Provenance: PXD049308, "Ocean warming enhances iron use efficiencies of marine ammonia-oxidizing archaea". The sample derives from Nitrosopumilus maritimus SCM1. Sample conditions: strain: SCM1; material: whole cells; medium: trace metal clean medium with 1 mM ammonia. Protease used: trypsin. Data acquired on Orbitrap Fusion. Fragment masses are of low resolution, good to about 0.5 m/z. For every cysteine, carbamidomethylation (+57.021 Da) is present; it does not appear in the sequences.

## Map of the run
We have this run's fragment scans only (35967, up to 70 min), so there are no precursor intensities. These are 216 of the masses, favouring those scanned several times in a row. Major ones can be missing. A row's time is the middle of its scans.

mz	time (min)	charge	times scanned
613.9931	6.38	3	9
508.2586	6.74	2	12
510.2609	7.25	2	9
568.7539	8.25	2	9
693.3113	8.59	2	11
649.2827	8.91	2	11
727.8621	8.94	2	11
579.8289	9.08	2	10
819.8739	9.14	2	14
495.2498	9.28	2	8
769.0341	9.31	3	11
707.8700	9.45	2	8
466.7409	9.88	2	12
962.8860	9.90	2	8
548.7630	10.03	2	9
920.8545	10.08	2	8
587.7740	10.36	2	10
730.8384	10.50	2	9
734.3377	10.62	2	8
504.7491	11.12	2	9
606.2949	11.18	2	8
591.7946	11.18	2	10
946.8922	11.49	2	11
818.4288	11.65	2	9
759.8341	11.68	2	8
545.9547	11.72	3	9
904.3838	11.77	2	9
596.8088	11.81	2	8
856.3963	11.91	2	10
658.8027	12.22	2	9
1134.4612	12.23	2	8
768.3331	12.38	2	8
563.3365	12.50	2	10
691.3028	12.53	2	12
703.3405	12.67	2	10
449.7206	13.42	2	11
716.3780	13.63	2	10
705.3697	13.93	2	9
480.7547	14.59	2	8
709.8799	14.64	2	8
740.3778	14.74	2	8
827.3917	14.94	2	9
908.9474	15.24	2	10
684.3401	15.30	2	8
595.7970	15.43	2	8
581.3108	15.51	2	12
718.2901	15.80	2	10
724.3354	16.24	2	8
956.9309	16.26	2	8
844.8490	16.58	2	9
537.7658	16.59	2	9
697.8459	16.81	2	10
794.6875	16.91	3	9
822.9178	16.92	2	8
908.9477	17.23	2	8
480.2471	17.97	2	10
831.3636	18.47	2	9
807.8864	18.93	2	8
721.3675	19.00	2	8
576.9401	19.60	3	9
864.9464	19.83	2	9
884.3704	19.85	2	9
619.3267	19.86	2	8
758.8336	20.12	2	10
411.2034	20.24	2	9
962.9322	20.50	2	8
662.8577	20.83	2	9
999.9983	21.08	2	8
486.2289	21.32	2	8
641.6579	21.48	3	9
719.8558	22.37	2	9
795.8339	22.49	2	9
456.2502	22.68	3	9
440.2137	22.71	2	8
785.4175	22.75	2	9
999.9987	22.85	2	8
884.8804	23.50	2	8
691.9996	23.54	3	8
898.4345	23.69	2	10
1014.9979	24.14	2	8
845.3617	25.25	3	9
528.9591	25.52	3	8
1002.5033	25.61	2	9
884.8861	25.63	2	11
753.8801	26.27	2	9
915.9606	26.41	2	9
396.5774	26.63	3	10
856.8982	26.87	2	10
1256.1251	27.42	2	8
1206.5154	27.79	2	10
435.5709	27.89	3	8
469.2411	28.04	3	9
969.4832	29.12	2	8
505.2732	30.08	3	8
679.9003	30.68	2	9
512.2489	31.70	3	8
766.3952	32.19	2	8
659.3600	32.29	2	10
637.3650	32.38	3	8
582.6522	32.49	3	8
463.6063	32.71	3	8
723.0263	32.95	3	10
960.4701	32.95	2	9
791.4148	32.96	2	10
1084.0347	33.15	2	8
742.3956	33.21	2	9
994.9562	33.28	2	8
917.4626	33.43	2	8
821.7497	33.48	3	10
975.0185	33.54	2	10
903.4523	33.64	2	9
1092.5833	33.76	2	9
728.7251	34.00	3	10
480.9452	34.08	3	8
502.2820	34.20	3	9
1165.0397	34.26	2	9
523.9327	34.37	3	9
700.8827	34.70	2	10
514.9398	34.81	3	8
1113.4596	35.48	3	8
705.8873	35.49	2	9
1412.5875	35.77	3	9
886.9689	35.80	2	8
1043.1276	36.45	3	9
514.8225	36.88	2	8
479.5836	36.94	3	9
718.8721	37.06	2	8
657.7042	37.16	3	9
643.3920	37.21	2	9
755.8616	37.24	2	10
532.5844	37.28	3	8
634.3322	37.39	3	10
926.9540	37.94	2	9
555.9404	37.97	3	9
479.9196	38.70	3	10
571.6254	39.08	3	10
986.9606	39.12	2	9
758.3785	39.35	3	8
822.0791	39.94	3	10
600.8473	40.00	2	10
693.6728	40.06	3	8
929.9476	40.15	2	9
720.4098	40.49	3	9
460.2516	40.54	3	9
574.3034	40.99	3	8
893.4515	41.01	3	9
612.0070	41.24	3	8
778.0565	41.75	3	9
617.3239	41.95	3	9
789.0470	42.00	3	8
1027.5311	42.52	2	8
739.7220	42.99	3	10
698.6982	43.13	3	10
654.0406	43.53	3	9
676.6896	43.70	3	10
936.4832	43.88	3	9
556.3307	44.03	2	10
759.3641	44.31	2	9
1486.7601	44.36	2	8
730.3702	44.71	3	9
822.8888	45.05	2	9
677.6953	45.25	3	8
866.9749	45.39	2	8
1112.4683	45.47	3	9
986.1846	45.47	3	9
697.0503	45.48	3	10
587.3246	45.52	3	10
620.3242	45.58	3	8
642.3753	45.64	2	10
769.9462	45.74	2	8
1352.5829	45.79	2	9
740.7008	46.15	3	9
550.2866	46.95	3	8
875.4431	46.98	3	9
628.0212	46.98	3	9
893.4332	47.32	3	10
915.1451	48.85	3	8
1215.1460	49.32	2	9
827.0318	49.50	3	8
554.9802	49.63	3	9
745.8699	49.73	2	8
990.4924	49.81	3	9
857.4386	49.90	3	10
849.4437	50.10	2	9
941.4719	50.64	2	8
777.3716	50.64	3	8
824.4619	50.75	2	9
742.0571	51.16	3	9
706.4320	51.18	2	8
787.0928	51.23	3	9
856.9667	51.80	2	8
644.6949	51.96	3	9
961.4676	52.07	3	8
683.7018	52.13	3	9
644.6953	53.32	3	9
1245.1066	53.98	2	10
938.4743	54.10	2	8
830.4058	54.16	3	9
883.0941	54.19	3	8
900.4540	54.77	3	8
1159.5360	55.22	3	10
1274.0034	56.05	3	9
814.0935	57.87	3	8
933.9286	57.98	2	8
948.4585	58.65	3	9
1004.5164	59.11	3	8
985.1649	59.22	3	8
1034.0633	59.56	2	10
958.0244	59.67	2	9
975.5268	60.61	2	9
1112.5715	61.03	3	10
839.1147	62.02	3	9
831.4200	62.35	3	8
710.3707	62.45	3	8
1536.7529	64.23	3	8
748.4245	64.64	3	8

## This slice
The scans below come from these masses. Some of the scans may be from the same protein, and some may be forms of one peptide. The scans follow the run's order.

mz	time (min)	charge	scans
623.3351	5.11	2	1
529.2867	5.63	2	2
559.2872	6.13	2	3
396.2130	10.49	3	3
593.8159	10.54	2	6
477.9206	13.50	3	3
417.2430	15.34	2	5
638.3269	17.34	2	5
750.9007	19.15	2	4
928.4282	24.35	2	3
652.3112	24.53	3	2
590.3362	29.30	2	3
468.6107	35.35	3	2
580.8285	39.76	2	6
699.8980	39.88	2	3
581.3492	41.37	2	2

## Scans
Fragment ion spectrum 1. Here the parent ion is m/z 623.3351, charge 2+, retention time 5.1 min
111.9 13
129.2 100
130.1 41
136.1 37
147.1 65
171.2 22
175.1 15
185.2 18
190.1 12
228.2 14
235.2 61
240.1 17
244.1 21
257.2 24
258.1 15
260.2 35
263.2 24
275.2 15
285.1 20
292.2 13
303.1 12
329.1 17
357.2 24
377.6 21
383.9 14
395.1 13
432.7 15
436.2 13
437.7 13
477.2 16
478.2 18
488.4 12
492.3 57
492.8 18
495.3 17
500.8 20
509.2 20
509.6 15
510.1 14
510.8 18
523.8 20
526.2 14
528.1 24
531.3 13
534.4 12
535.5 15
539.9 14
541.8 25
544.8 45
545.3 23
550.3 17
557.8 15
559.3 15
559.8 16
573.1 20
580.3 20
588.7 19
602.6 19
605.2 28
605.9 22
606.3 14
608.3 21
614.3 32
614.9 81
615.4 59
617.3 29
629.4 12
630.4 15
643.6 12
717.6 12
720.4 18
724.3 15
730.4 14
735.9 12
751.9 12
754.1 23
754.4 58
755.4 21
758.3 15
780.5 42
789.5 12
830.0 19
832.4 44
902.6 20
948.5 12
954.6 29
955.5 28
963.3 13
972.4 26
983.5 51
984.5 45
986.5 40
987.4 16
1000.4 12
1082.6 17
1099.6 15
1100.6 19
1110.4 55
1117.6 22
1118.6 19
Peak identities:
| m/z | ion |
|---|---|
| 147.1 | y1 +K |
| 488.4 | y4 +QNV |
| 617.3 | y5 +E |
| 754.4 | y6 +H |
| 954.6 | y8 +SI |
| 1117.6 | y9 +Y |
| 559.3 | y9++ |
| 292.2 | b2 +KY |
| 492.3 | b4 +SI |
| 629.4 | b5 +H |
| 1099.6 | b9 |
| 129.2 | y1-H2O |
| 228.2 | y2-H2O |
| 1100.6 | y9-NH3 |
| 275.2 | b2-NH3 |
| 983.5 | b8-NH3 |
| 614.3 | precursor-H2O++ |
| 136.1 | immonium Y |
| 755.4 | y6 isotope |
| 1118.6 | y9 isotope |
Candidate peptides:
1. KYSIHEQNVK (99%)

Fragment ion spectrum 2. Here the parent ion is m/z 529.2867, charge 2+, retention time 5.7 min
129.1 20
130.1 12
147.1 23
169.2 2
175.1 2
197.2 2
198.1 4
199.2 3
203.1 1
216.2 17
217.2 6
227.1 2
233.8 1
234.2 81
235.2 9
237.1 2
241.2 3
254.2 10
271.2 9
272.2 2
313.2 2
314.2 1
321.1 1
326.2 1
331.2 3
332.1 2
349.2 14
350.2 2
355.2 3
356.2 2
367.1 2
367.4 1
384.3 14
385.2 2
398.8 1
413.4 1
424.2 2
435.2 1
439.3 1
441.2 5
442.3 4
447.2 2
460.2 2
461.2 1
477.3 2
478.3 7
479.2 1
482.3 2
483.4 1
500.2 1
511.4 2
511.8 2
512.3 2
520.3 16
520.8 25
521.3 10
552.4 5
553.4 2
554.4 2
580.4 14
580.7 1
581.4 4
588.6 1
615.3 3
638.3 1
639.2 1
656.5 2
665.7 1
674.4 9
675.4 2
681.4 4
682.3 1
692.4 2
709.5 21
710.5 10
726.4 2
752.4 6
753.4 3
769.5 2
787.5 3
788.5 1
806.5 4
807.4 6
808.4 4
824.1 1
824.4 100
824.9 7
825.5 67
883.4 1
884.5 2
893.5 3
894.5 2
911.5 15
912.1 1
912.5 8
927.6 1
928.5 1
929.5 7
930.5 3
Peak identities:
| m/z | ion |
|---|---|
| 147.1 | y1 +K |
| 234.2 | y2 +S |
| 349.2 | y3 +D |
| 478.3 | y4 +E |
| 674.4 | y6 +PV |
| 787.5 | y7 +L |
| 271.2 | b2 +NR |
| 384.3 | b3 +L |
| 580.4 | b5 +PV |
| 709.5 | b6 +E |
| 824.4 | b7 +D |
| 911.5 | b8 +S |
| 129.1 | y1-H2O |
| 216.2 | y2-H2O |
| 331.2 | y3-H2O |
| 460.2 | y4-H2O |
| 769.5 | y7-H2O |
| 254.2 | b2-NH3 |
| 806.5 | b7-H2O |
| 807.4 | b7-NH3 |
| 893.5 | b8-H2O |
| 552.4 | a5 |
| 681.4 | a6 |
| 520.3 | precursor-H2O++ |
| 350.2 | y3 isotope |
| 385.2 | b3 isotope |
| 479.2 | y4 isotope |
| 675.4 | y6 isotope |
| 710.5 | b6 isotope |
| 788.5 | y7 isotope |
Candidate peptides:
1. NRLPVEDSK (99%)

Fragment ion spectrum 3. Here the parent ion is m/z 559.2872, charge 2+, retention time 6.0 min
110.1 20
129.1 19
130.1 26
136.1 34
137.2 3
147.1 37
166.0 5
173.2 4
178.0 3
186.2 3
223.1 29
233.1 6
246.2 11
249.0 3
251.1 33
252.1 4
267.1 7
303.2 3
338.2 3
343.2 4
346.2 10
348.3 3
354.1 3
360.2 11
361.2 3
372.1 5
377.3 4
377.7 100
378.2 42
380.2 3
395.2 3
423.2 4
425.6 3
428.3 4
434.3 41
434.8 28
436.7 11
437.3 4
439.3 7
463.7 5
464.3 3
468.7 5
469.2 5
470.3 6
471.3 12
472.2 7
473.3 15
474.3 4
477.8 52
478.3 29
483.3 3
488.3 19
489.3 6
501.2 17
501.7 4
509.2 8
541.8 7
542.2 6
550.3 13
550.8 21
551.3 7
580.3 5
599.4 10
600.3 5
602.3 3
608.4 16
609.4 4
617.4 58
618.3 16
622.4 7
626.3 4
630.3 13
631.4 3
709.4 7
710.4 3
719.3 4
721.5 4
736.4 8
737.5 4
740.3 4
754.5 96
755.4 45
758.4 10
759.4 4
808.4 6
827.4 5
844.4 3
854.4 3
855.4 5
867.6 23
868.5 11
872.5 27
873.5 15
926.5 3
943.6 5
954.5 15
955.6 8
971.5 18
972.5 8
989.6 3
Against scan 1, this peptide measures about 128.10 Da lighter. The peaks in common include scan 1's y1, y4, y5, y6 and y8. Shifted by that mass: scan 1's b5 to 501.2 (b4 here), b9 to 971.5 (b8 here).
Peak identities:
| m/z | ion |
|---|---|
| 147.1 | y1 +K |
| 246.2 | y2 +V |
| 360.2 | y3 +N |
| 488.3 | y4 +Q |
| 617.4 | y5 +E |
| 754.5 | y6 +H |
| 377.7 | y6++ |
| 867.6 | y7 +I |
| 434.3 | y7++ |
| 954.5 | y8 +S |
| 477.8 | y8++ |
| 251.1 | b2 +YS |
| 501.2 | b4 +IH |
| 630.3 | b5 +E |
| 758.4 | b6 +Q |
| 872.5 | b7 +N |
| 436.7 | b7++ |
| 971.5 | b8 +V |
| 129.1 | y1-H2O |
| 130.1 | y1-NH3 |
| 470.3 | y4-H2O |
| 471.3 | y4-NH3 |
| 599.4 | y5-H2O |
| 736.4 | y6-H2O |
| 233.1 | b2-H2O |
| 346.2 | b3-H2O |
| 483.3 | b4-H2O |
| 740.3 | b6-H2O |
| 854.4 | b7-H2O |
| 855.4 | b7-NH3 |
| 223.1 | a2 |
| 473.3 | a4 |
| 602.3 | a5 |
| 844.4 | a7 |
| 550.3 | precursor-H2O++ |
| 110.1 | immonium H |
| 361.2 | y3 isotope |
| 489.3 | y4 isotope |
| 618.3 | y5 isotope |
| 631.4 | b5 isotope |
| 755.4 | y6 isotope |
| 759.4 | b6 isotope |
| 868.5 | y7 isotope |
| 873.5 | b7 isotope |
| 955.6 | y8 isotope |
| 972.5 | b8 isotope |
Candidate peptides:
1. YSIHEQNVK (99%)

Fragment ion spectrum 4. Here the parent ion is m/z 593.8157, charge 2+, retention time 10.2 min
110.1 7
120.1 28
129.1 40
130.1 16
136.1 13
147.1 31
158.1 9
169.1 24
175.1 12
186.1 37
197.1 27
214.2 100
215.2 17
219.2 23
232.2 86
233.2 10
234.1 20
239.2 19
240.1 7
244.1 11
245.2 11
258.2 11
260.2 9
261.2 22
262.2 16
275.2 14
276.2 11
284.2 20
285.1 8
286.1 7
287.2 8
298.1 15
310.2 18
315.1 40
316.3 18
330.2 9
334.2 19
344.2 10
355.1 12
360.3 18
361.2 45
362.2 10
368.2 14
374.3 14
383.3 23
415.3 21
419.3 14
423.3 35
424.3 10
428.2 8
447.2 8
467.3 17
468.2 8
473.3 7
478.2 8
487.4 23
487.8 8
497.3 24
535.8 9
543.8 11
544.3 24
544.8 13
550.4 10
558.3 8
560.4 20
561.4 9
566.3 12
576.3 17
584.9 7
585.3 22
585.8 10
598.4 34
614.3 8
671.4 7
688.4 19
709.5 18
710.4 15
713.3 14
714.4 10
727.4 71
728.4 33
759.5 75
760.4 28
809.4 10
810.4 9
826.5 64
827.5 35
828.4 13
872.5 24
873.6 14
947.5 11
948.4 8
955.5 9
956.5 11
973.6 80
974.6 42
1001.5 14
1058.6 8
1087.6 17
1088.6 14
Peak identities:
| m/z | ion |
|---|---|
| 147.1 | y1 +K |
| 261.2 | y2 +N |
| 360.3 | y3 +V |
| 497.3 | y4 +H |
| 598.4 | y5 +T |
| 727.4 | y6 +E |
| 826.5 | y7 +V |
| 973.6 | y8 +F |
| 487.4 | y8++ |
| 1087.6 | y9 +N |
| 544.3 | y9++ |
| 214.2 | b2 +VN |
| 361.2 | b3 +F |
| 129.1 | y1-H2O |
| 955.5 | y8-H2O |
| 956.5 | y8-NH3 |
| 197.1 | b2-NH3 |
| 344.2 | b3-NH3 |
| 809.4 | b7-H2O |
| 186.1 | a2 |
| 584.9 | precursor-H2O++ |
| 110.1 | immonium H |
| 120.1 | immonium F |
| 362.2 | b3 isotope |
| 728.4 | y6 isotope |
| 974.6 | y8 isotope |
| 1088.6 | y9 isotope |
Candidate peptides:
1. VNFVETHVNK (99%)

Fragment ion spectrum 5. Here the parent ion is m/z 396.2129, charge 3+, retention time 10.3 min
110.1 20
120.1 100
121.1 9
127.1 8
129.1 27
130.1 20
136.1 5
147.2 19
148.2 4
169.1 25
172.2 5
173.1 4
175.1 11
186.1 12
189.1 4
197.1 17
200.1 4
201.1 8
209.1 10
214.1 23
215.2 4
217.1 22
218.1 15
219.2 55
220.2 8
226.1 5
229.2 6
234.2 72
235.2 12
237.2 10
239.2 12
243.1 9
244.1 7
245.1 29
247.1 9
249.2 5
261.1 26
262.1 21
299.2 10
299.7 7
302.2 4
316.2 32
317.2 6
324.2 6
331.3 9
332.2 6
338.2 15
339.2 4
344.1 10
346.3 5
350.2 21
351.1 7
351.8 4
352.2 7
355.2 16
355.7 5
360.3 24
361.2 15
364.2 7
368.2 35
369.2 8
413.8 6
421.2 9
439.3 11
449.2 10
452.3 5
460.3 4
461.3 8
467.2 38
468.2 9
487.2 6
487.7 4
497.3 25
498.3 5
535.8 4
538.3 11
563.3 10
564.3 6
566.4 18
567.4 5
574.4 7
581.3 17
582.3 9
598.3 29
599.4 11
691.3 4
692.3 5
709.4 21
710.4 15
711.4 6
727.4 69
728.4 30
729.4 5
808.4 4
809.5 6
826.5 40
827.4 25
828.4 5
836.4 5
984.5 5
Same neutral mass as scan 4, at another charge and at about the same time. The peaks in common include that scan's y1, y2, y3, y4, y5, y6, y7 and y8++.
Peak identities:
| m/z | ion |
|---|---|
| 147.2 | y1 +K |
| 261.1 | y2 +N |
| 360.3 | y3 +V |
| 497.3 | y4 +H |
| 249.2 | y4++ |
| 598.3 | y5 +T |
| 299.7 | y5++ |
| 727.4 | y6 +E |
| 364.2 | y6++ |
| 826.5 | y7 +V |
| 413.8 | y7++ |
| 487.2 | y8++ +F |
| 214.1 | b2 +VN |
| 460.3 | b4 +FV |
| 129.1 | y1-H2O |
| 581.3 | y5-NH3 |
| 709.4 | y6-H2O |
| 197.1 | b2-NH3 |
| 344.1 | b3-NH3 |
| 186.1 | a2 |
| 243.1 | y2-H2O or y6+++ |
| 110.1 | immonium H |
| 120.1 | immonium F |
| 498.3 | y4 isotope |
| 582.3 | y5-NH3 isotope |
| 599.4 | y5 isotope |
| 728.4 | y6 isotope |
Candidate peptides:
1. VNFVETHVNK (99%)

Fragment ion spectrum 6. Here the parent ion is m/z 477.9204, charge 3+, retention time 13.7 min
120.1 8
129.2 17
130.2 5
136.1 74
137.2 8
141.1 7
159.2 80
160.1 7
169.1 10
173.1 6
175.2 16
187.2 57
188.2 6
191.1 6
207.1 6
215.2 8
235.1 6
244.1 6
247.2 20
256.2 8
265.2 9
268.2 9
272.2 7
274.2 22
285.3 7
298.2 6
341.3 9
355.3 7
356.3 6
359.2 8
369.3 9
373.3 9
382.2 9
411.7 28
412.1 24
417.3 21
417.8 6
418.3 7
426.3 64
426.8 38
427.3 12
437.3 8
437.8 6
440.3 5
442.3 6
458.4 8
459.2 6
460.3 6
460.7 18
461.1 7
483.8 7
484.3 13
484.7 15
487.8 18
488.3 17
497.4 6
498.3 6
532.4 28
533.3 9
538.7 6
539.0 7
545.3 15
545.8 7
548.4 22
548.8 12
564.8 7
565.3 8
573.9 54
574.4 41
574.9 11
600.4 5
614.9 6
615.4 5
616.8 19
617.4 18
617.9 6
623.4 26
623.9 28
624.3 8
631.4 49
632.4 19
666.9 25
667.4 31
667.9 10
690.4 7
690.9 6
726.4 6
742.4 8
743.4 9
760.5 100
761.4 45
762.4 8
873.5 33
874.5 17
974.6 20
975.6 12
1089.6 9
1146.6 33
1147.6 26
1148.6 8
Peak identities:
| m/z | ion |
|---|---|
| 175.2 | y1 +R |
| 417.3 | y3 +NK |
| 532.4 | y4 +D |
| 631.4 | y5 +V |
| 760.5 | y6 +E |
| 873.5 | y7 +I |
| 437.3 | y7++ |
| 974.6 | y8 +T |
| 487.8 | y8++ |
| 1089.6 | y9 +D |
| 545.3 | y9++ |
| 1146.6 | y10 +G |
| 573.9 | y10++ |
| 623.4 | y11++ +V |
| 666.9 | y12++ +S |
| 187.2 | b2 +VS |
| 458.4 | b5 +VGD |
| 285.3 | y2-H2O |
| 742.4 | y6-H2O |
| 743.4 | y6-NH3 |
| 169.1 | b2-H2O |
| 268.2 | b3-H2O |
| 440.3 | b5-H2O |
| 159.2 | a2 |
| 533.3 | y4 isotope |
| 632.4 | y5 isotope |
| 761.4 | y6 isotope |
| 874.5 | y7 isotope |
| 975.6 | y8 isotope |
| 1147.6 | y10 isotope |
Candidate peptides:
1. VSVGDTIEVDNKR (99%)

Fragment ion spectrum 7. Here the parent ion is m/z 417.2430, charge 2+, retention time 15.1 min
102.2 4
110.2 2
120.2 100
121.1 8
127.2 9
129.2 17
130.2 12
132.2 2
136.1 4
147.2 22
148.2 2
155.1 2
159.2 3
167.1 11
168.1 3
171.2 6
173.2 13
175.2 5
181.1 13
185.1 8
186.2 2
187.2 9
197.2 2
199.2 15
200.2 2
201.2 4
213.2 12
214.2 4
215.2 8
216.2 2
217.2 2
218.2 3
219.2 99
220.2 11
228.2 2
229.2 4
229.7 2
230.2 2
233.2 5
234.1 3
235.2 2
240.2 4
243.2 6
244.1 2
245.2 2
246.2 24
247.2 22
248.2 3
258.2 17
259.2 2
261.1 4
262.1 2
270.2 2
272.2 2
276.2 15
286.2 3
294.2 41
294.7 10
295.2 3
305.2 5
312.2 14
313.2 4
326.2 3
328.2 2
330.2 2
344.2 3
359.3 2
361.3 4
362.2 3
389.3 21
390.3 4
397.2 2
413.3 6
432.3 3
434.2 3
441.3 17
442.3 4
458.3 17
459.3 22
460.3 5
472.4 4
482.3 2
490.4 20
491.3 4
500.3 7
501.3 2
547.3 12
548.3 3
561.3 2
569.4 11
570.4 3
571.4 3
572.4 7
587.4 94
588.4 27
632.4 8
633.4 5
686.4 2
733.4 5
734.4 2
Peak identities:
| m/z | ion |
|---|---|
| 147.2 | y1 +K |
| 276.2 | y2 +E |
| 389.3 | y3 +L |
| 490.4 | y4 +T |
| 587.4 | y5 +P |
| 294.2 | y5++ |
| 686.4 | y6 +V |
| 247.2 | b2 +FV |
| 344.2 | b3 +P |
| 129.2 | y1-H2O |
| 258.2 | y2-H2O |
| 472.4 | y4-H2O |
| 569.4 | y5-H2O |
| 229.2 | b2-H2O |
| 326.2 | b3-H2O |
| 219.2 | a2 |
| 390.3 | y3 isotope |
| 491.3 | y4 isotope |
| 588.4 | y5 isotope |
Candidate peptides:
1. FVPTLEK (99%)

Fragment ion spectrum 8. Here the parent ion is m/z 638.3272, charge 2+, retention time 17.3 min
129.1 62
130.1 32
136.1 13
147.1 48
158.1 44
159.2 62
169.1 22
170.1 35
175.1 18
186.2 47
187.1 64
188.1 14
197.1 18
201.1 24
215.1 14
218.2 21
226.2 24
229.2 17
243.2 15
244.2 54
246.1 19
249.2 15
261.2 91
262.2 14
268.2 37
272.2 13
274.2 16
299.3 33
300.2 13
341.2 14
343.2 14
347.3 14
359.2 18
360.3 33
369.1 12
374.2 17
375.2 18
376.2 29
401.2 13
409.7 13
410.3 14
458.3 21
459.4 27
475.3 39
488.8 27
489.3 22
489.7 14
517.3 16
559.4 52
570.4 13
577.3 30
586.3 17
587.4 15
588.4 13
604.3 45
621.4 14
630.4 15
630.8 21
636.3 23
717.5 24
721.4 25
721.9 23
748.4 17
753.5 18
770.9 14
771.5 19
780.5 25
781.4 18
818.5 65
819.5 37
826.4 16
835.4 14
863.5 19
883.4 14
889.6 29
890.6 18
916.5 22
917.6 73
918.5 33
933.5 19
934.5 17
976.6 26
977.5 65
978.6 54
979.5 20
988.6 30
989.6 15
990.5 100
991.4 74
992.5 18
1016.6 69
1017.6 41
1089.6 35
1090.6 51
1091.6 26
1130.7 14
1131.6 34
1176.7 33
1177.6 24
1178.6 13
Against scan 6, the neutral mass is about 156.10 Da lighter. Recurring here: scan 6's b2 and b5. Moved by the same mass: that scan's y3 to 261.2 (y2 here), y4 to 376.2 (y3 here), y5 to 475.3 (y4 here), y6 to 604.3 (y5 here), y7 to 717.5 (y6 here).
Peak identities:
| m/z | ion |
|---|---|
| 147.1 | y1 +K |
| 261.2 | y2 +N |
| 376.2 | y3 +D |
| 475.3 | y4 +V |
| 604.3 | y5 +E |
| 717.5 | y6 +I |
| 818.5 | y7 +T |
| 409.7 | y7++ |
| 933.5 | y8 +D |
| 990.5 | y9 +G |
| 1089.6 | y10 +V |
| 1176.7 | y11 +S |
| 187.1 | b2 +VS |
| 343.2 | b4 +VG |
| 458.3 | b5 +D |
| 559.4 | b6 +T |
| 129.1 | y1-H2O |
| 243.2 | y2-H2O |
| 586.3 | y5-H2O |
| 916.5 | y8-NH3 |
| 169.1 | b2-H2O |
| 268.2 | b3-H2O |
| 159.2 | a2 |
| 359.2 | y3-NH3 or y6++ |
| 819.5 | y7 isotope |
| 991.4 | y9 isotope |
| 1177.6 | y11 isotope |
Candidate peptides:
1. VSVGDTIEVDNK (99%)

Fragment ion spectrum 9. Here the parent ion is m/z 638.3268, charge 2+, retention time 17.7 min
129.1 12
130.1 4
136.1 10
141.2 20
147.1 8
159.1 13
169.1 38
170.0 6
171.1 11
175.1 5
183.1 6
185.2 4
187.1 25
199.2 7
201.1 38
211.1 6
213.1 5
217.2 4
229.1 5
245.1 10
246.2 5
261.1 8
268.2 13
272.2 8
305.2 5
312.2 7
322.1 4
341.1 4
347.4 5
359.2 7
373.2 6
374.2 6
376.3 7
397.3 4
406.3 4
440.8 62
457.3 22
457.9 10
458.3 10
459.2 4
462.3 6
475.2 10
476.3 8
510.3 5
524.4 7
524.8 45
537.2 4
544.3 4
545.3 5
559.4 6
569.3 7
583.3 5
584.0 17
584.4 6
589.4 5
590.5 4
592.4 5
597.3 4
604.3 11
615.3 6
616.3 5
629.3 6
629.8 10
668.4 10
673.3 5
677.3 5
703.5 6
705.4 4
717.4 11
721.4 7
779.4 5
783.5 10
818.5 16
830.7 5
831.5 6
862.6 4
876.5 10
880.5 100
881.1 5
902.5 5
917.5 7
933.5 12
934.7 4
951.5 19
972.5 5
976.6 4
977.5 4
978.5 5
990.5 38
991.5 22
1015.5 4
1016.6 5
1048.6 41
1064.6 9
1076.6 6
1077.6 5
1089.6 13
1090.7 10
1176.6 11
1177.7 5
Same precursor as scan 8 and at about the same time. Recurring here: scan 8's y4, y5, y6, y7, y8, y9, y10 and y11.
Peak identities:
| m/z | ion |
|---|---|
| 147.1 | y1 +K |
| 261.1 | y2 +N |
| 376.3 | y3 +D |
| 475.2 | y4 +V |
| 604.3 | y5 +E |
| 717.4 | y6 +I |
| 818.5 | y7 +T |
| 933.5 | y8 +D |
| 990.5 | y9 +G |
| 1089.6 | y10 +V |
| 545.3 | y10++ |
| 1176.6 | y11 +S |
| 187.1 | b2 +VS |
| 559.4 | b6 |
| 1015.5 | b10 |
| 129.1 | y1-H2O |
| 457.3 | y4-H2O |
| 972.5 | y9-H2O |
| 169.1 | b2-H2O |
| 268.2 | b3-H2O |
| 783.5 | b8-H2O |
| 159.1 | a2 |
| 991.5 | y9 isotope |
| 1090.7 | y10 isotope |
| 1177.7 | y11 isotope |
Candidate peptides:
1. VSVGDTIEVDNK (99%)

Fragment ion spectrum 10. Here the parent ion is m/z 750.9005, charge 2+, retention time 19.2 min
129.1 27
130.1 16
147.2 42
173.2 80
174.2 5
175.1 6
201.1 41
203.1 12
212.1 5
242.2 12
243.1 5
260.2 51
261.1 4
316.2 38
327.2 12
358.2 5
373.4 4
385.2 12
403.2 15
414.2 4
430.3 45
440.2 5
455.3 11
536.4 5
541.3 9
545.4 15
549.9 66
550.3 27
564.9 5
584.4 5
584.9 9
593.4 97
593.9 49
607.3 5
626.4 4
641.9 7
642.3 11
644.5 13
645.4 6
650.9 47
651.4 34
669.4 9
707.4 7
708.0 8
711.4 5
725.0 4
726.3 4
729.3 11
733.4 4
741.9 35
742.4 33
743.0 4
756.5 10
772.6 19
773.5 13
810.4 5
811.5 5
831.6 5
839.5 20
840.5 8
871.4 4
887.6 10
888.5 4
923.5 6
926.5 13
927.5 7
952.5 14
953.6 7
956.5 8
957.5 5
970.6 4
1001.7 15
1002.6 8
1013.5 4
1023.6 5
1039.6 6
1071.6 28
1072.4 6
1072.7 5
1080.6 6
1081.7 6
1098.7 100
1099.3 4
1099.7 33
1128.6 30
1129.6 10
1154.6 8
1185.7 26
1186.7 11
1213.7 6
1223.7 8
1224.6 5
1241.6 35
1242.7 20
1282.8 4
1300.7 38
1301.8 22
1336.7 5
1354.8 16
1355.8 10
Peak identities:
| m/z | ion |
|---|---|
| 147.2 | y1 +K |
| 260.2 | y2 +L |
| 373.4 | y3 +I |
| 430.3 | y4 +G |
| 545.4 | y5 +D |
| 644.5 | y6 +V |
| 772.6 | y7 +K |
| 887.6 | y8 +D |
| 1001.7 | y9 +N |
| 1098.7 | y10 +P |
| 549.9 | y10++ |
| 1185.7 | y11 +S |
| 593.4 | y11++ |
| 1300.7 | y12 +D |
| 650.9 | y12++ |
| 707.4 | y13++ +L |
| 201.1 | b2 +SL |
| 316.2 | b3 +D |
| 403.2 | b4 +S |
| 729.3 | b7 +PND |
| 956.5 | b9 +KV |
| 1071.6 | b10 +D |
| 1128.6 | b11 +G |
| 1241.6 | b12 +I |
| 1354.8 | b13 +L |
| 129.1 | y1-H2O |
| 242.2 | y2-H2O |
| 626.4 | y6-H2O |
| 1080.6 | y10-H2O |
| 1081.7 | y10-NH3 |
| 1282.8 | y12-H2O |
| 385.2 | b4-H2O |
| 711.4 | b7-H2O |
| 839.5 | b8-H2O |
| 1223.7 | b12-H2O |
| 1336.7 | b13-H2O |
| 173.2 | a2 |
| 1213.7 | a12 |
| 741.9 | precursor-H2O++ |
| 645.4 | y6 isotope |
| 888.5 | y8 isotope |
| 957.5 | b9 isotope |
| 1002.6 | y9 isotope |
| 1129.6 | b11 isotope |
| 1186.7 | y11 isotope |
| 1242.7 | b12 isotope |
| 1301.8 | y12 isotope |
| 1355.8 | b13 isotope |
Candidate peptides:
1. SLDSPNDKVDGILK (99%)

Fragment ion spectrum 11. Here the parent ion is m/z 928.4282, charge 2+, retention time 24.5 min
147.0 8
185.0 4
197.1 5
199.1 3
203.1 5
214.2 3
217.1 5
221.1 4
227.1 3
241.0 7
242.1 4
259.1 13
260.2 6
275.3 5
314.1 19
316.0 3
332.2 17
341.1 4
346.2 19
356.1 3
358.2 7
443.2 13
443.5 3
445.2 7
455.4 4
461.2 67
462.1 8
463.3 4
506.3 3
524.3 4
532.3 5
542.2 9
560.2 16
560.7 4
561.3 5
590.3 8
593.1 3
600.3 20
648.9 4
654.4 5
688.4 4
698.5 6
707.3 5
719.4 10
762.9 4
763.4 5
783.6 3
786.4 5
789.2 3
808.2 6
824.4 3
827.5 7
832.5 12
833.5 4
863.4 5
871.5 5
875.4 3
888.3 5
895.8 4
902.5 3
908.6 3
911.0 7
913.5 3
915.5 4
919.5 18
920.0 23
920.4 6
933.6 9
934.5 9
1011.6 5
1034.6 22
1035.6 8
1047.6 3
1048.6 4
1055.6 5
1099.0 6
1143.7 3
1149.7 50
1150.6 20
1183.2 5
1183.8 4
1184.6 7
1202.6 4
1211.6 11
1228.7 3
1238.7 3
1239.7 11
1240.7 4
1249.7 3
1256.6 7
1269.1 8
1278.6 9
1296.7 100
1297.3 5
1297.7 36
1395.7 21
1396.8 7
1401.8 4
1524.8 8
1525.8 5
Peak identities:
| m/z | ion |
|---|---|
| 147.0 | y1 +K |
| 275.3 | y2 +K |
| 346.2 | y3 +A |
| 590.3 | y5 +ED |
| 719.4 | y6 +E |
| 832.5 | y7 +L |
| 933.6 | y8 +T |
| 1034.6 | y9 +T |
| 1149.7 | y10 +D |
| 1296.7 | y11 +F |
| 648.9 | y11++ |
| 1395.7 | y12 +V |
| 1524.8 | y13 +E |
| 762.9 | y13++ |
| 827.5 | y14++ +E |
| 203.1 | b2 +DS |
| 332.2 | b3 +E |
| 461.2 | b4 +E |
| 560.2 | b5 +V |
| 707.3 | b6 +F |
| 915.5 | y8-H2O |
| 1278.6 | y11-H2O |
| 185.0 | b2-H2O |
| 314.1 | b3-H2O |
| 443.2 | b4-H2O |
| 542.2 | b5-H2O |
| 532.3 | a5 |
| 919.5 | precursor-H2O++ |
| 462.1 | b4 isotope |
| 833.5 | y7 isotope |
| 1035.6 | y9 isotope |
| 1150.6 | y10 isotope |
| 1396.8 | y12 isotope |
| 1525.8 | y13 isotope |
Candidate peptides:
1. DSEEVFDTTLEEDAKK (99%)

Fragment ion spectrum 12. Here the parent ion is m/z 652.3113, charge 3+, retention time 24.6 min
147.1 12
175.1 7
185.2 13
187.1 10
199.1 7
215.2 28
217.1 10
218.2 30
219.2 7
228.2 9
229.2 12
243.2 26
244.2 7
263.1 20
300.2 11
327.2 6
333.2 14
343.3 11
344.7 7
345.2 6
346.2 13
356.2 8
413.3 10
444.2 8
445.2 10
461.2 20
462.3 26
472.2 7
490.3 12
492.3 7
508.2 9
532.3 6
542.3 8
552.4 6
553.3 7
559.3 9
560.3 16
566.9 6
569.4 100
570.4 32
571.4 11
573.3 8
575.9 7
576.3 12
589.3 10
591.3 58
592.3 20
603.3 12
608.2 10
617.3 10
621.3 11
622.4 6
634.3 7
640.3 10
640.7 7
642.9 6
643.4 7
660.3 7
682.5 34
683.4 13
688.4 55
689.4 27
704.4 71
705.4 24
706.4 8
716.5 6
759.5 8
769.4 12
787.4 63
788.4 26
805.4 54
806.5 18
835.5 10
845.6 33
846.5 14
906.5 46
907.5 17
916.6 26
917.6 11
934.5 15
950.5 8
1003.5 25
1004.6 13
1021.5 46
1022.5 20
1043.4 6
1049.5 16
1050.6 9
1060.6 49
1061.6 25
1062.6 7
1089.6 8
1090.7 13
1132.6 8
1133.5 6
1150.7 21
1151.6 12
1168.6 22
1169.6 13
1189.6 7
Peak identities:
| m/z | ion |
|---|---|
| 147.1 | y1 +K |
| 218.2 | y2 +A |
| 333.2 | y3 +D |
| 462.3 | y4 +E |
| 591.3 | y5 +E |
| 704.4 | y6 +L |
| 805.4 | y7 +T |
| 906.5 | y8 +T |
| 1021.5 | y9 +D |
| 1168.6 | y10 +F |
| 634.3 | y11++ +V |
| 228.2 | b2 +VK |
| 343.3 | b3 +D |
| 559.3 | b5 +SE |
| 688.4 | b6 +E |
| 344.7 | b6++ |
| 787.4 | b7 +V |
| 934.5 | b8 +F |
| 1049.5 | b9 +D |
| 1150.7 | b10 +T |
| 444.2 | y4-H2O |
| 573.3 | y5-H2O |
| 1003.5 | y9-H2O |
| 413.3 | b4-NH3 |
| 542.3 | b5-NH3 |
| 769.4 | b7-H2O |
| 1132.6 | b10-H2O |
| 566.9 | b10-H2O++ |
| 617.3 | b11-H2O++ |
| 660.3 | a6 |
| 759.5 | a7 |
| 592.3 | y5 isotope |
| 689.4 | b6 isotope |
| 705.4 | y6 isotope |
| 806.5 | y7 isotope |
| 907.5 | y8 isotope |
| 1004.6 | y9-H2O isotope |
| 1022.5 | y9 isotope |
| 1050.6 | b9 isotope |
| 1133.5 | b10-H2O isotope |
| 1151.6 | b10 isotope |
| 1169.6 | y10 isotope |
Candidate peptides:
1. VKDSEEVFDTTLEEDAK (99%)

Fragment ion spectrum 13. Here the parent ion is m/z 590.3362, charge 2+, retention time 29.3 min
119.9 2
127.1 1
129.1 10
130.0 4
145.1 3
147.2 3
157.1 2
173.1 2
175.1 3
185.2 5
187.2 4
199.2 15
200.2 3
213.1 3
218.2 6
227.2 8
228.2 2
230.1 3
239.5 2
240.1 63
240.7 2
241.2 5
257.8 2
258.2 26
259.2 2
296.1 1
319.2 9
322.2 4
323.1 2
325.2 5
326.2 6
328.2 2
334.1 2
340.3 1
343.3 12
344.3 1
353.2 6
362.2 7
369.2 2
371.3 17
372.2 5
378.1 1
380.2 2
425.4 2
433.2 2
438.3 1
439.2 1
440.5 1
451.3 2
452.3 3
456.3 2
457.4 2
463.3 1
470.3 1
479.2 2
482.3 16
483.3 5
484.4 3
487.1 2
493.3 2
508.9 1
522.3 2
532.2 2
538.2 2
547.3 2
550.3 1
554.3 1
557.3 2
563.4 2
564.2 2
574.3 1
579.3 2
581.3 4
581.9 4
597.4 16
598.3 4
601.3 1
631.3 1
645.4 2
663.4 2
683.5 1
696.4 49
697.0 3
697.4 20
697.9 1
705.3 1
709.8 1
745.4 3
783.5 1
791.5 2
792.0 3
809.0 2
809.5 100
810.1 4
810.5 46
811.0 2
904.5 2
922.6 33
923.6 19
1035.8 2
Peak identities:
| m/z | ion |
|---|---|
| 147.2 | y1 +K |
| 218.2 | y2 +A |
| 319.2 | y3 +T |
| 482.3 | y4 +Y |
| 597.4 | y5 +D |
| 696.4 | y6 +V |
| 809.5 | y7 +L |
| 922.6 | y8 +I |
| 1035.8 | y9 +L |
| 145.1 | b2 +GS |
| 258.2 | b3 +L |
| 371.3 | b4 +I |
| 129.1 | y1-H2O |
| 240.1 | b3-H2O |
| 353.2 | b4-H2O |
| 230.1 | a3 |
| 343.3 | a4 |
| 581.3 | precursor-H2O++ |
| 372.2 | b4 isotope |
| 483.3 | y4 isotope |
| 598.3 | y5 isotope |
| 923.6 | y8 isotope |
Candidate peptides:
1. GSLILVDYTAK (99%)

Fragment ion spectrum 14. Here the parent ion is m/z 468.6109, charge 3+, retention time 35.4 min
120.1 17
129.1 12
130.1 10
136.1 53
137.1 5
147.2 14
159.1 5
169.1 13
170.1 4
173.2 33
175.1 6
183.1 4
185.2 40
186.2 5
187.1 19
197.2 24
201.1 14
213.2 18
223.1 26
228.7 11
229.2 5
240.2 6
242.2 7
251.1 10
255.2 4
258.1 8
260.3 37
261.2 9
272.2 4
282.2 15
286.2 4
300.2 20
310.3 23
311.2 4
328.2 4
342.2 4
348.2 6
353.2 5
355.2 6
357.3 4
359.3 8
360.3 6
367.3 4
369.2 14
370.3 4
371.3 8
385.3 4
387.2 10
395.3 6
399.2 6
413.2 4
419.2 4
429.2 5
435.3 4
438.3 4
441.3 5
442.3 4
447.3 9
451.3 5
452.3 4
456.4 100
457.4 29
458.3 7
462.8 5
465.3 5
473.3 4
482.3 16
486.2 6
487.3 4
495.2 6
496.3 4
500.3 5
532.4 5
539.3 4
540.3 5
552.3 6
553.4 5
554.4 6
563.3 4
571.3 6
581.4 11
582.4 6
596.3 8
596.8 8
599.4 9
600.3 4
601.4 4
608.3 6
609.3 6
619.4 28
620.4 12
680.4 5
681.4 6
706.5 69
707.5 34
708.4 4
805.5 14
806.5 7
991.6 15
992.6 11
Peak identities:
| m/z | ion |
|---|---|
| 147.2 | y1 +K |
| 260.3 | y2 +L |
| 359.3 | y3 +V |
| 456.4 | y4 +P |
| 228.7 | y4++ |
| 619.4 | y5 +Y |
| 310.3 | y5++ |
| 706.5 | y6 +S |
| 805.5 | y7 +V |
| 991.6 | y9 +GE |
| 596.3 | y11++ +SI |
| 213.2 | b2 +LV |
| 599.4 | b6 |
| 129.1 | y1-H2O |
| 242.2 | y2-H2O |
| 438.3 | y4-H2O |
| 282.2 | b3-H2O |
| 581.4 | b6-H2O |
| 680.4 | b7-H2O |
| 185.2 | a2 |
| 272.2 | a3 |
| 300.2 | b3 or b6++ |
| 136.1 | immonium Y |
| 457.4 | y4 isotope |
| 582.4 | b6-H2O isotope |
| 600.3 | b6 isotope |
| 620.4 | y5 isotope |
| 707.5 | y6 isotope |
| 806.5 | y7 isotope |
| 992.6 | y9 isotope |
Candidate peptides:
1. LVSIGEVSYPVLK (99%)

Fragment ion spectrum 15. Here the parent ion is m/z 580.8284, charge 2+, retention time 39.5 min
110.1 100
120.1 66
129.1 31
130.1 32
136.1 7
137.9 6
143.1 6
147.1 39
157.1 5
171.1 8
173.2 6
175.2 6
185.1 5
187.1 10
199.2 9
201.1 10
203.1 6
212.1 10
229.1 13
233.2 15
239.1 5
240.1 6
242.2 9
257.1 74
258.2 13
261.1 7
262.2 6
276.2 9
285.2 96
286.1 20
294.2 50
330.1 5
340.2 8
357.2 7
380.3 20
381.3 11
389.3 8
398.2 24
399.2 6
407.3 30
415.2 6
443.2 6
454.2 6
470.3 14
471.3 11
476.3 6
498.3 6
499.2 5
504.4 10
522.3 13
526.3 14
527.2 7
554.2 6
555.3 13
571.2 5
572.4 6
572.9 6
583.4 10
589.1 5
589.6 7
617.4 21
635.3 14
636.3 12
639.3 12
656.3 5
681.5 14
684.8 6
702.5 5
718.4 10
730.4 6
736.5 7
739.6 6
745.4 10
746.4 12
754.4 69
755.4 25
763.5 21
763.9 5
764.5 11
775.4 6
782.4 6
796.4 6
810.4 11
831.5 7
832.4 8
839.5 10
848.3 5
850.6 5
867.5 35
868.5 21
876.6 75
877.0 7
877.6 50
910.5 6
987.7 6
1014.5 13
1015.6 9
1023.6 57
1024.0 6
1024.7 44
Peak identities:
| m/z | ion |
|---|---|
| 147.1 | y1 +K |
| 294.2 | y2 +F |
| 407.3 | y3 +I |
| 522.3 | y4 +D |
| 635.3 | y5 +L |
| 763.5 | y6 +Q |
| 876.6 | y7 +I |
| 1023.6 | y8 +F |
| 285.2 | b2 +HF |
| 398.2 | b3 +I |
| 526.3 | b4 +Q |
| 639.3 | b5 +L |
| 754.4 | b6 +D |
| 867.5 | b7 +I |
| 1014.5 | b8 +F |
| 129.1 | y1-H2O |
| 130.1 | y1-NH3 |
| 276.2 | y2-H2O |
| 389.3 | y3-H2O |
| 617.4 | y5-H2O |
| 746.4 | y6-NH3 |
| 380.3 | b3-H2O |
| 736.5 | b6-H2O |
| 257.1 | a2 |
| 498.3 | a4 |
| 839.5 | a7 |
| 120.1 | immonium F |
| 399.2 | b3 isotope |
| 527.2 | b4 isotope |
| 755.4 | b6 isotope |
| 868.5 | b7 isotope |
| 1015.6 | b8 isotope |
Candidate peptides:
1. HFIQLDIFK (99%)

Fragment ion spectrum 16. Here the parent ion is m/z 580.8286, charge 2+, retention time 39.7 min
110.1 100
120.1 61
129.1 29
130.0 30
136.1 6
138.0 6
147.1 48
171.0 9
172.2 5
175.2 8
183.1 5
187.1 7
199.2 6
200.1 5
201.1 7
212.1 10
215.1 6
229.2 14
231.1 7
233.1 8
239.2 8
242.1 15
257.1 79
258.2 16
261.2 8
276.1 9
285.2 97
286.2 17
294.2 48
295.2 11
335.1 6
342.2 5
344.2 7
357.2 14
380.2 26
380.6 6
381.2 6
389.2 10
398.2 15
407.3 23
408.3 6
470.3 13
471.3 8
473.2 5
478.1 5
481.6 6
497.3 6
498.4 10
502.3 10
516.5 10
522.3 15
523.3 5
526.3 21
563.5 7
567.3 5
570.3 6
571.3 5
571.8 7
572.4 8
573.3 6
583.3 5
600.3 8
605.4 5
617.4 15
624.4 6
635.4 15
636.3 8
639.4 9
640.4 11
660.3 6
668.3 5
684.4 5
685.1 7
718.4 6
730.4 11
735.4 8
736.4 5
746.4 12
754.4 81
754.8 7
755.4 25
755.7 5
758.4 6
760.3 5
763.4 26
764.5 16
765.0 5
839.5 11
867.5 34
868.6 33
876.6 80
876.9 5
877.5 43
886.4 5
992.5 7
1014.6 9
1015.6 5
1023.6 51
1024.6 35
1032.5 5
The same precursor as scan 15 and at about the same time. The peaks in common include scan 15's y1, y2, y3, y4, y5, y6, y7 and y8.
Peak identities:
| m/z | ion |
|---|---|
| 147.1 | y1 +K |
| 294.2 | y2 +F |
| 407.3 | y3 +I |
| 522.3 | y4 +D |
| 635.4 | y5 +L |
| 763.4 | y6 +Q |
| 876.6 | y7 +I |
| 1023.6 | y8 +F |
| 285.2 | b2 +HF |
| 398.2 | b3 +I |
| 526.3 | b4 +Q |
| 639.4 | b5 +L |
| 754.4 | b6 +D |
| 867.5 | b7 +I |
| 1014.6 | b8 +F |
| 129.1 | y1-H2O |
| 276.1 | y2-H2O |
| 389.2 | y3-H2O |
| 617.4 | y5-H2O |
| 746.4 | y6-NH3 |
| 380.2 | b3-H2O |
| 257.1 | a2 |
| 839.5 | a7 |
| 120.1 | immonium F |
| 408.3 | y3 isotope |
| 523.3 | y4 isotope |
| 636.3 | y5 isotope |
| 764.5 | y6 isotope |
| 1015.6 | b8 isotope |
| 1024.6 | y8 isotope |
Candidate peptides:
1. HFIQLDIFK (99%)

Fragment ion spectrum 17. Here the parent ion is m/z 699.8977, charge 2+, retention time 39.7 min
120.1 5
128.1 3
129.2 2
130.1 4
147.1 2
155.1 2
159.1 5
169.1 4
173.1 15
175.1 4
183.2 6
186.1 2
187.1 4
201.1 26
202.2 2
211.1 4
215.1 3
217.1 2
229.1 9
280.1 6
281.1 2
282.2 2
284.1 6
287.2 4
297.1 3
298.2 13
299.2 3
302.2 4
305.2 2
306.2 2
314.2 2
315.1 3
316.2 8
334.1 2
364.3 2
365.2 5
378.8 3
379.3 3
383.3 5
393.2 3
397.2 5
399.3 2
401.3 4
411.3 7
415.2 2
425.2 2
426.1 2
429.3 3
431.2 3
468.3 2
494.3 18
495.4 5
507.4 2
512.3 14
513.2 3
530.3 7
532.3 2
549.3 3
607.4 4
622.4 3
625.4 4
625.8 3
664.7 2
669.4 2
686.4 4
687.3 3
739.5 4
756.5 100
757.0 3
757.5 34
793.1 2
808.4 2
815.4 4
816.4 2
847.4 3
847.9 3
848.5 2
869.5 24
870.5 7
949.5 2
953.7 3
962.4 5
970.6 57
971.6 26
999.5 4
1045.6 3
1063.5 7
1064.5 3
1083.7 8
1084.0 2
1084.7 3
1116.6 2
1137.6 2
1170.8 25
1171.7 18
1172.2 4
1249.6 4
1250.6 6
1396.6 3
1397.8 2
Peak identities:
| m/z | ion |
|---|---|
| 175.1 | y1 +R |
| 756.5 | y6 |
| 378.8 | y6++ |
| 970.6 | y8 +TI |
| 1170.8 | y10 +SI |
| 229.1 | b2 +EV |
| 316.2 | b3 +S |
| 429.3 | b4 +I |
| 383.3 | y3-H2O |
| 739.5 | y6-NH3 |
| 953.7 | y8-NH3 |
| 211.1 | b2-H2O |
| 298.2 | b3-H2O |
| 411.3 | b4-H2O |
| 625.4 | b6-H2O |
| 201.1 | a2 |
| 512.3 | b5-H2O or y4-H2O |
| 869.5 | y7 or b8 |
| 971.6 | y8 isotope |
| 1171.7 | y10 isotope |
Candidate peptides:
1. EVSITIPEEILR (99%)

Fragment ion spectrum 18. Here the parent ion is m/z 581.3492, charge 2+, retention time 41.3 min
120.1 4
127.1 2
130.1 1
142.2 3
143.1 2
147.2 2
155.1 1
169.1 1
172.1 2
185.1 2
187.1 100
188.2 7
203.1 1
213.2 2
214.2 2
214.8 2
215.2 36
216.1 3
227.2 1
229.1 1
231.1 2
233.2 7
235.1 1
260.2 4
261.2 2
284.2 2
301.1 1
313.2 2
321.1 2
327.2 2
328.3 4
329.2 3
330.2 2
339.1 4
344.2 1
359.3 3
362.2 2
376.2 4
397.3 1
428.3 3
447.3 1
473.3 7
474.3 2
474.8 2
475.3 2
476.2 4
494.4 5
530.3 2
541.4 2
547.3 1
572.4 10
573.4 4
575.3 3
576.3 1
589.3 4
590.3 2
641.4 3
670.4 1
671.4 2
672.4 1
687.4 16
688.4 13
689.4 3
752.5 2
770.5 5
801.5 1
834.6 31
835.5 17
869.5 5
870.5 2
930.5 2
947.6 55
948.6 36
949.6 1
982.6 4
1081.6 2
Peak identities:
| m/z | ion |
|---|---|
| 147.2 | y1 +K |
| 260.2 | y2 +L |
| 359.3 | y3 +V |
| 473.3 | y4 +N |
| 687.4 | y6 +DV |
| 834.6 | y7 +F |
| 947.6 | y8 +L |
| 215.2 | b2 +TI |
| 328.3 | b3 +L |
| 475.3 | b4 +F |
| 689.4 | b6 +DV |
| 187.1 | a2 |
| 120.1 | immonium F |
| 835.5 | y7 isotope |
| 948.6 | y8 isotope |
Candidate peptides:
1. TILFDVNVLK (99%)

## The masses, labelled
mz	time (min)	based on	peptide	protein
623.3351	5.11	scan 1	KYSIHEQNVK	Peptidyl-prolyl cis-trans isomerase (A9A2U9)
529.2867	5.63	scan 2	NRLPVEDSK	Peptidyl-prolyl cis-trans isomerase (A9A2U9)
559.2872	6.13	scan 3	YSIHEQNVK	Peptidyl-prolyl cis-trans isomerase (A9A2U9)
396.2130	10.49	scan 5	VNFVETHVNK	Peptidyl-prolyl cis-trans isomerase (A9A2U9)
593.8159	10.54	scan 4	VNFVETHVNK	Peptidyl-prolyl cis-trans isomerase (A9A2U9)
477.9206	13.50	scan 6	VSVGDTIEVDNKR	Peptidyl-prolyl cis-trans isomerase (A9A2U9)
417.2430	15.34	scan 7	FVPTLEK	Peptidyl-prolyl cis-trans isomerase (A9A2U9)
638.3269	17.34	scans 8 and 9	VSVGDTIEVDNK	Peptidyl-prolyl cis-trans isomerase (A9A2U9)
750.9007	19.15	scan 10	SLDSPNDKVDGILK	Peptidyl-prolyl cis-trans isomerase (A9A2U9)
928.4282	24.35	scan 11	DSEEVFDTTLEEDAKK	Peptidyl-prolyl cis-trans isomerase (A9A2U9)
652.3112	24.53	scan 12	VKDSEEVFDTTLEEDAK	Peptidyl-prolyl cis-trans isomerase (A9A2U9)
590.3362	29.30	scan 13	GSLILVDYTAK	Peptidyl-prolyl cis-trans isomerase (A9A2U9)
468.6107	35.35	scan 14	LVSIGEVSYPVLK	Peptidyl-prolyl cis-trans isomerase (A9A2U9)
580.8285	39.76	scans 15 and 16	HFIQLDIFK	Peptidyl-prolyl cis-trans isomerase (A9A2U9)
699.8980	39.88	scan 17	EVSITIPEEILR	Peptidyl-prolyl cis-trans isomerase (A9A2U9)
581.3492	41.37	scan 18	TILFDVNVLK	Peptidyl-prolyl cis-trans isomerase (A9A2U9)

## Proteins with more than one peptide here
- Scans 1, 2, 3, 4, 5, 6, 7, 8, 9, 10, 11, 12, 13, 14, 15, 16, 17 and 18: 15 peptides of Peptidyl-prolyl cis-trans isomerase (Nmar_1730, A9A2U9). These scans cover residues 6-43, 48-60, 108-120, 143-175, 184-195 and 204-229 of its 248 residues.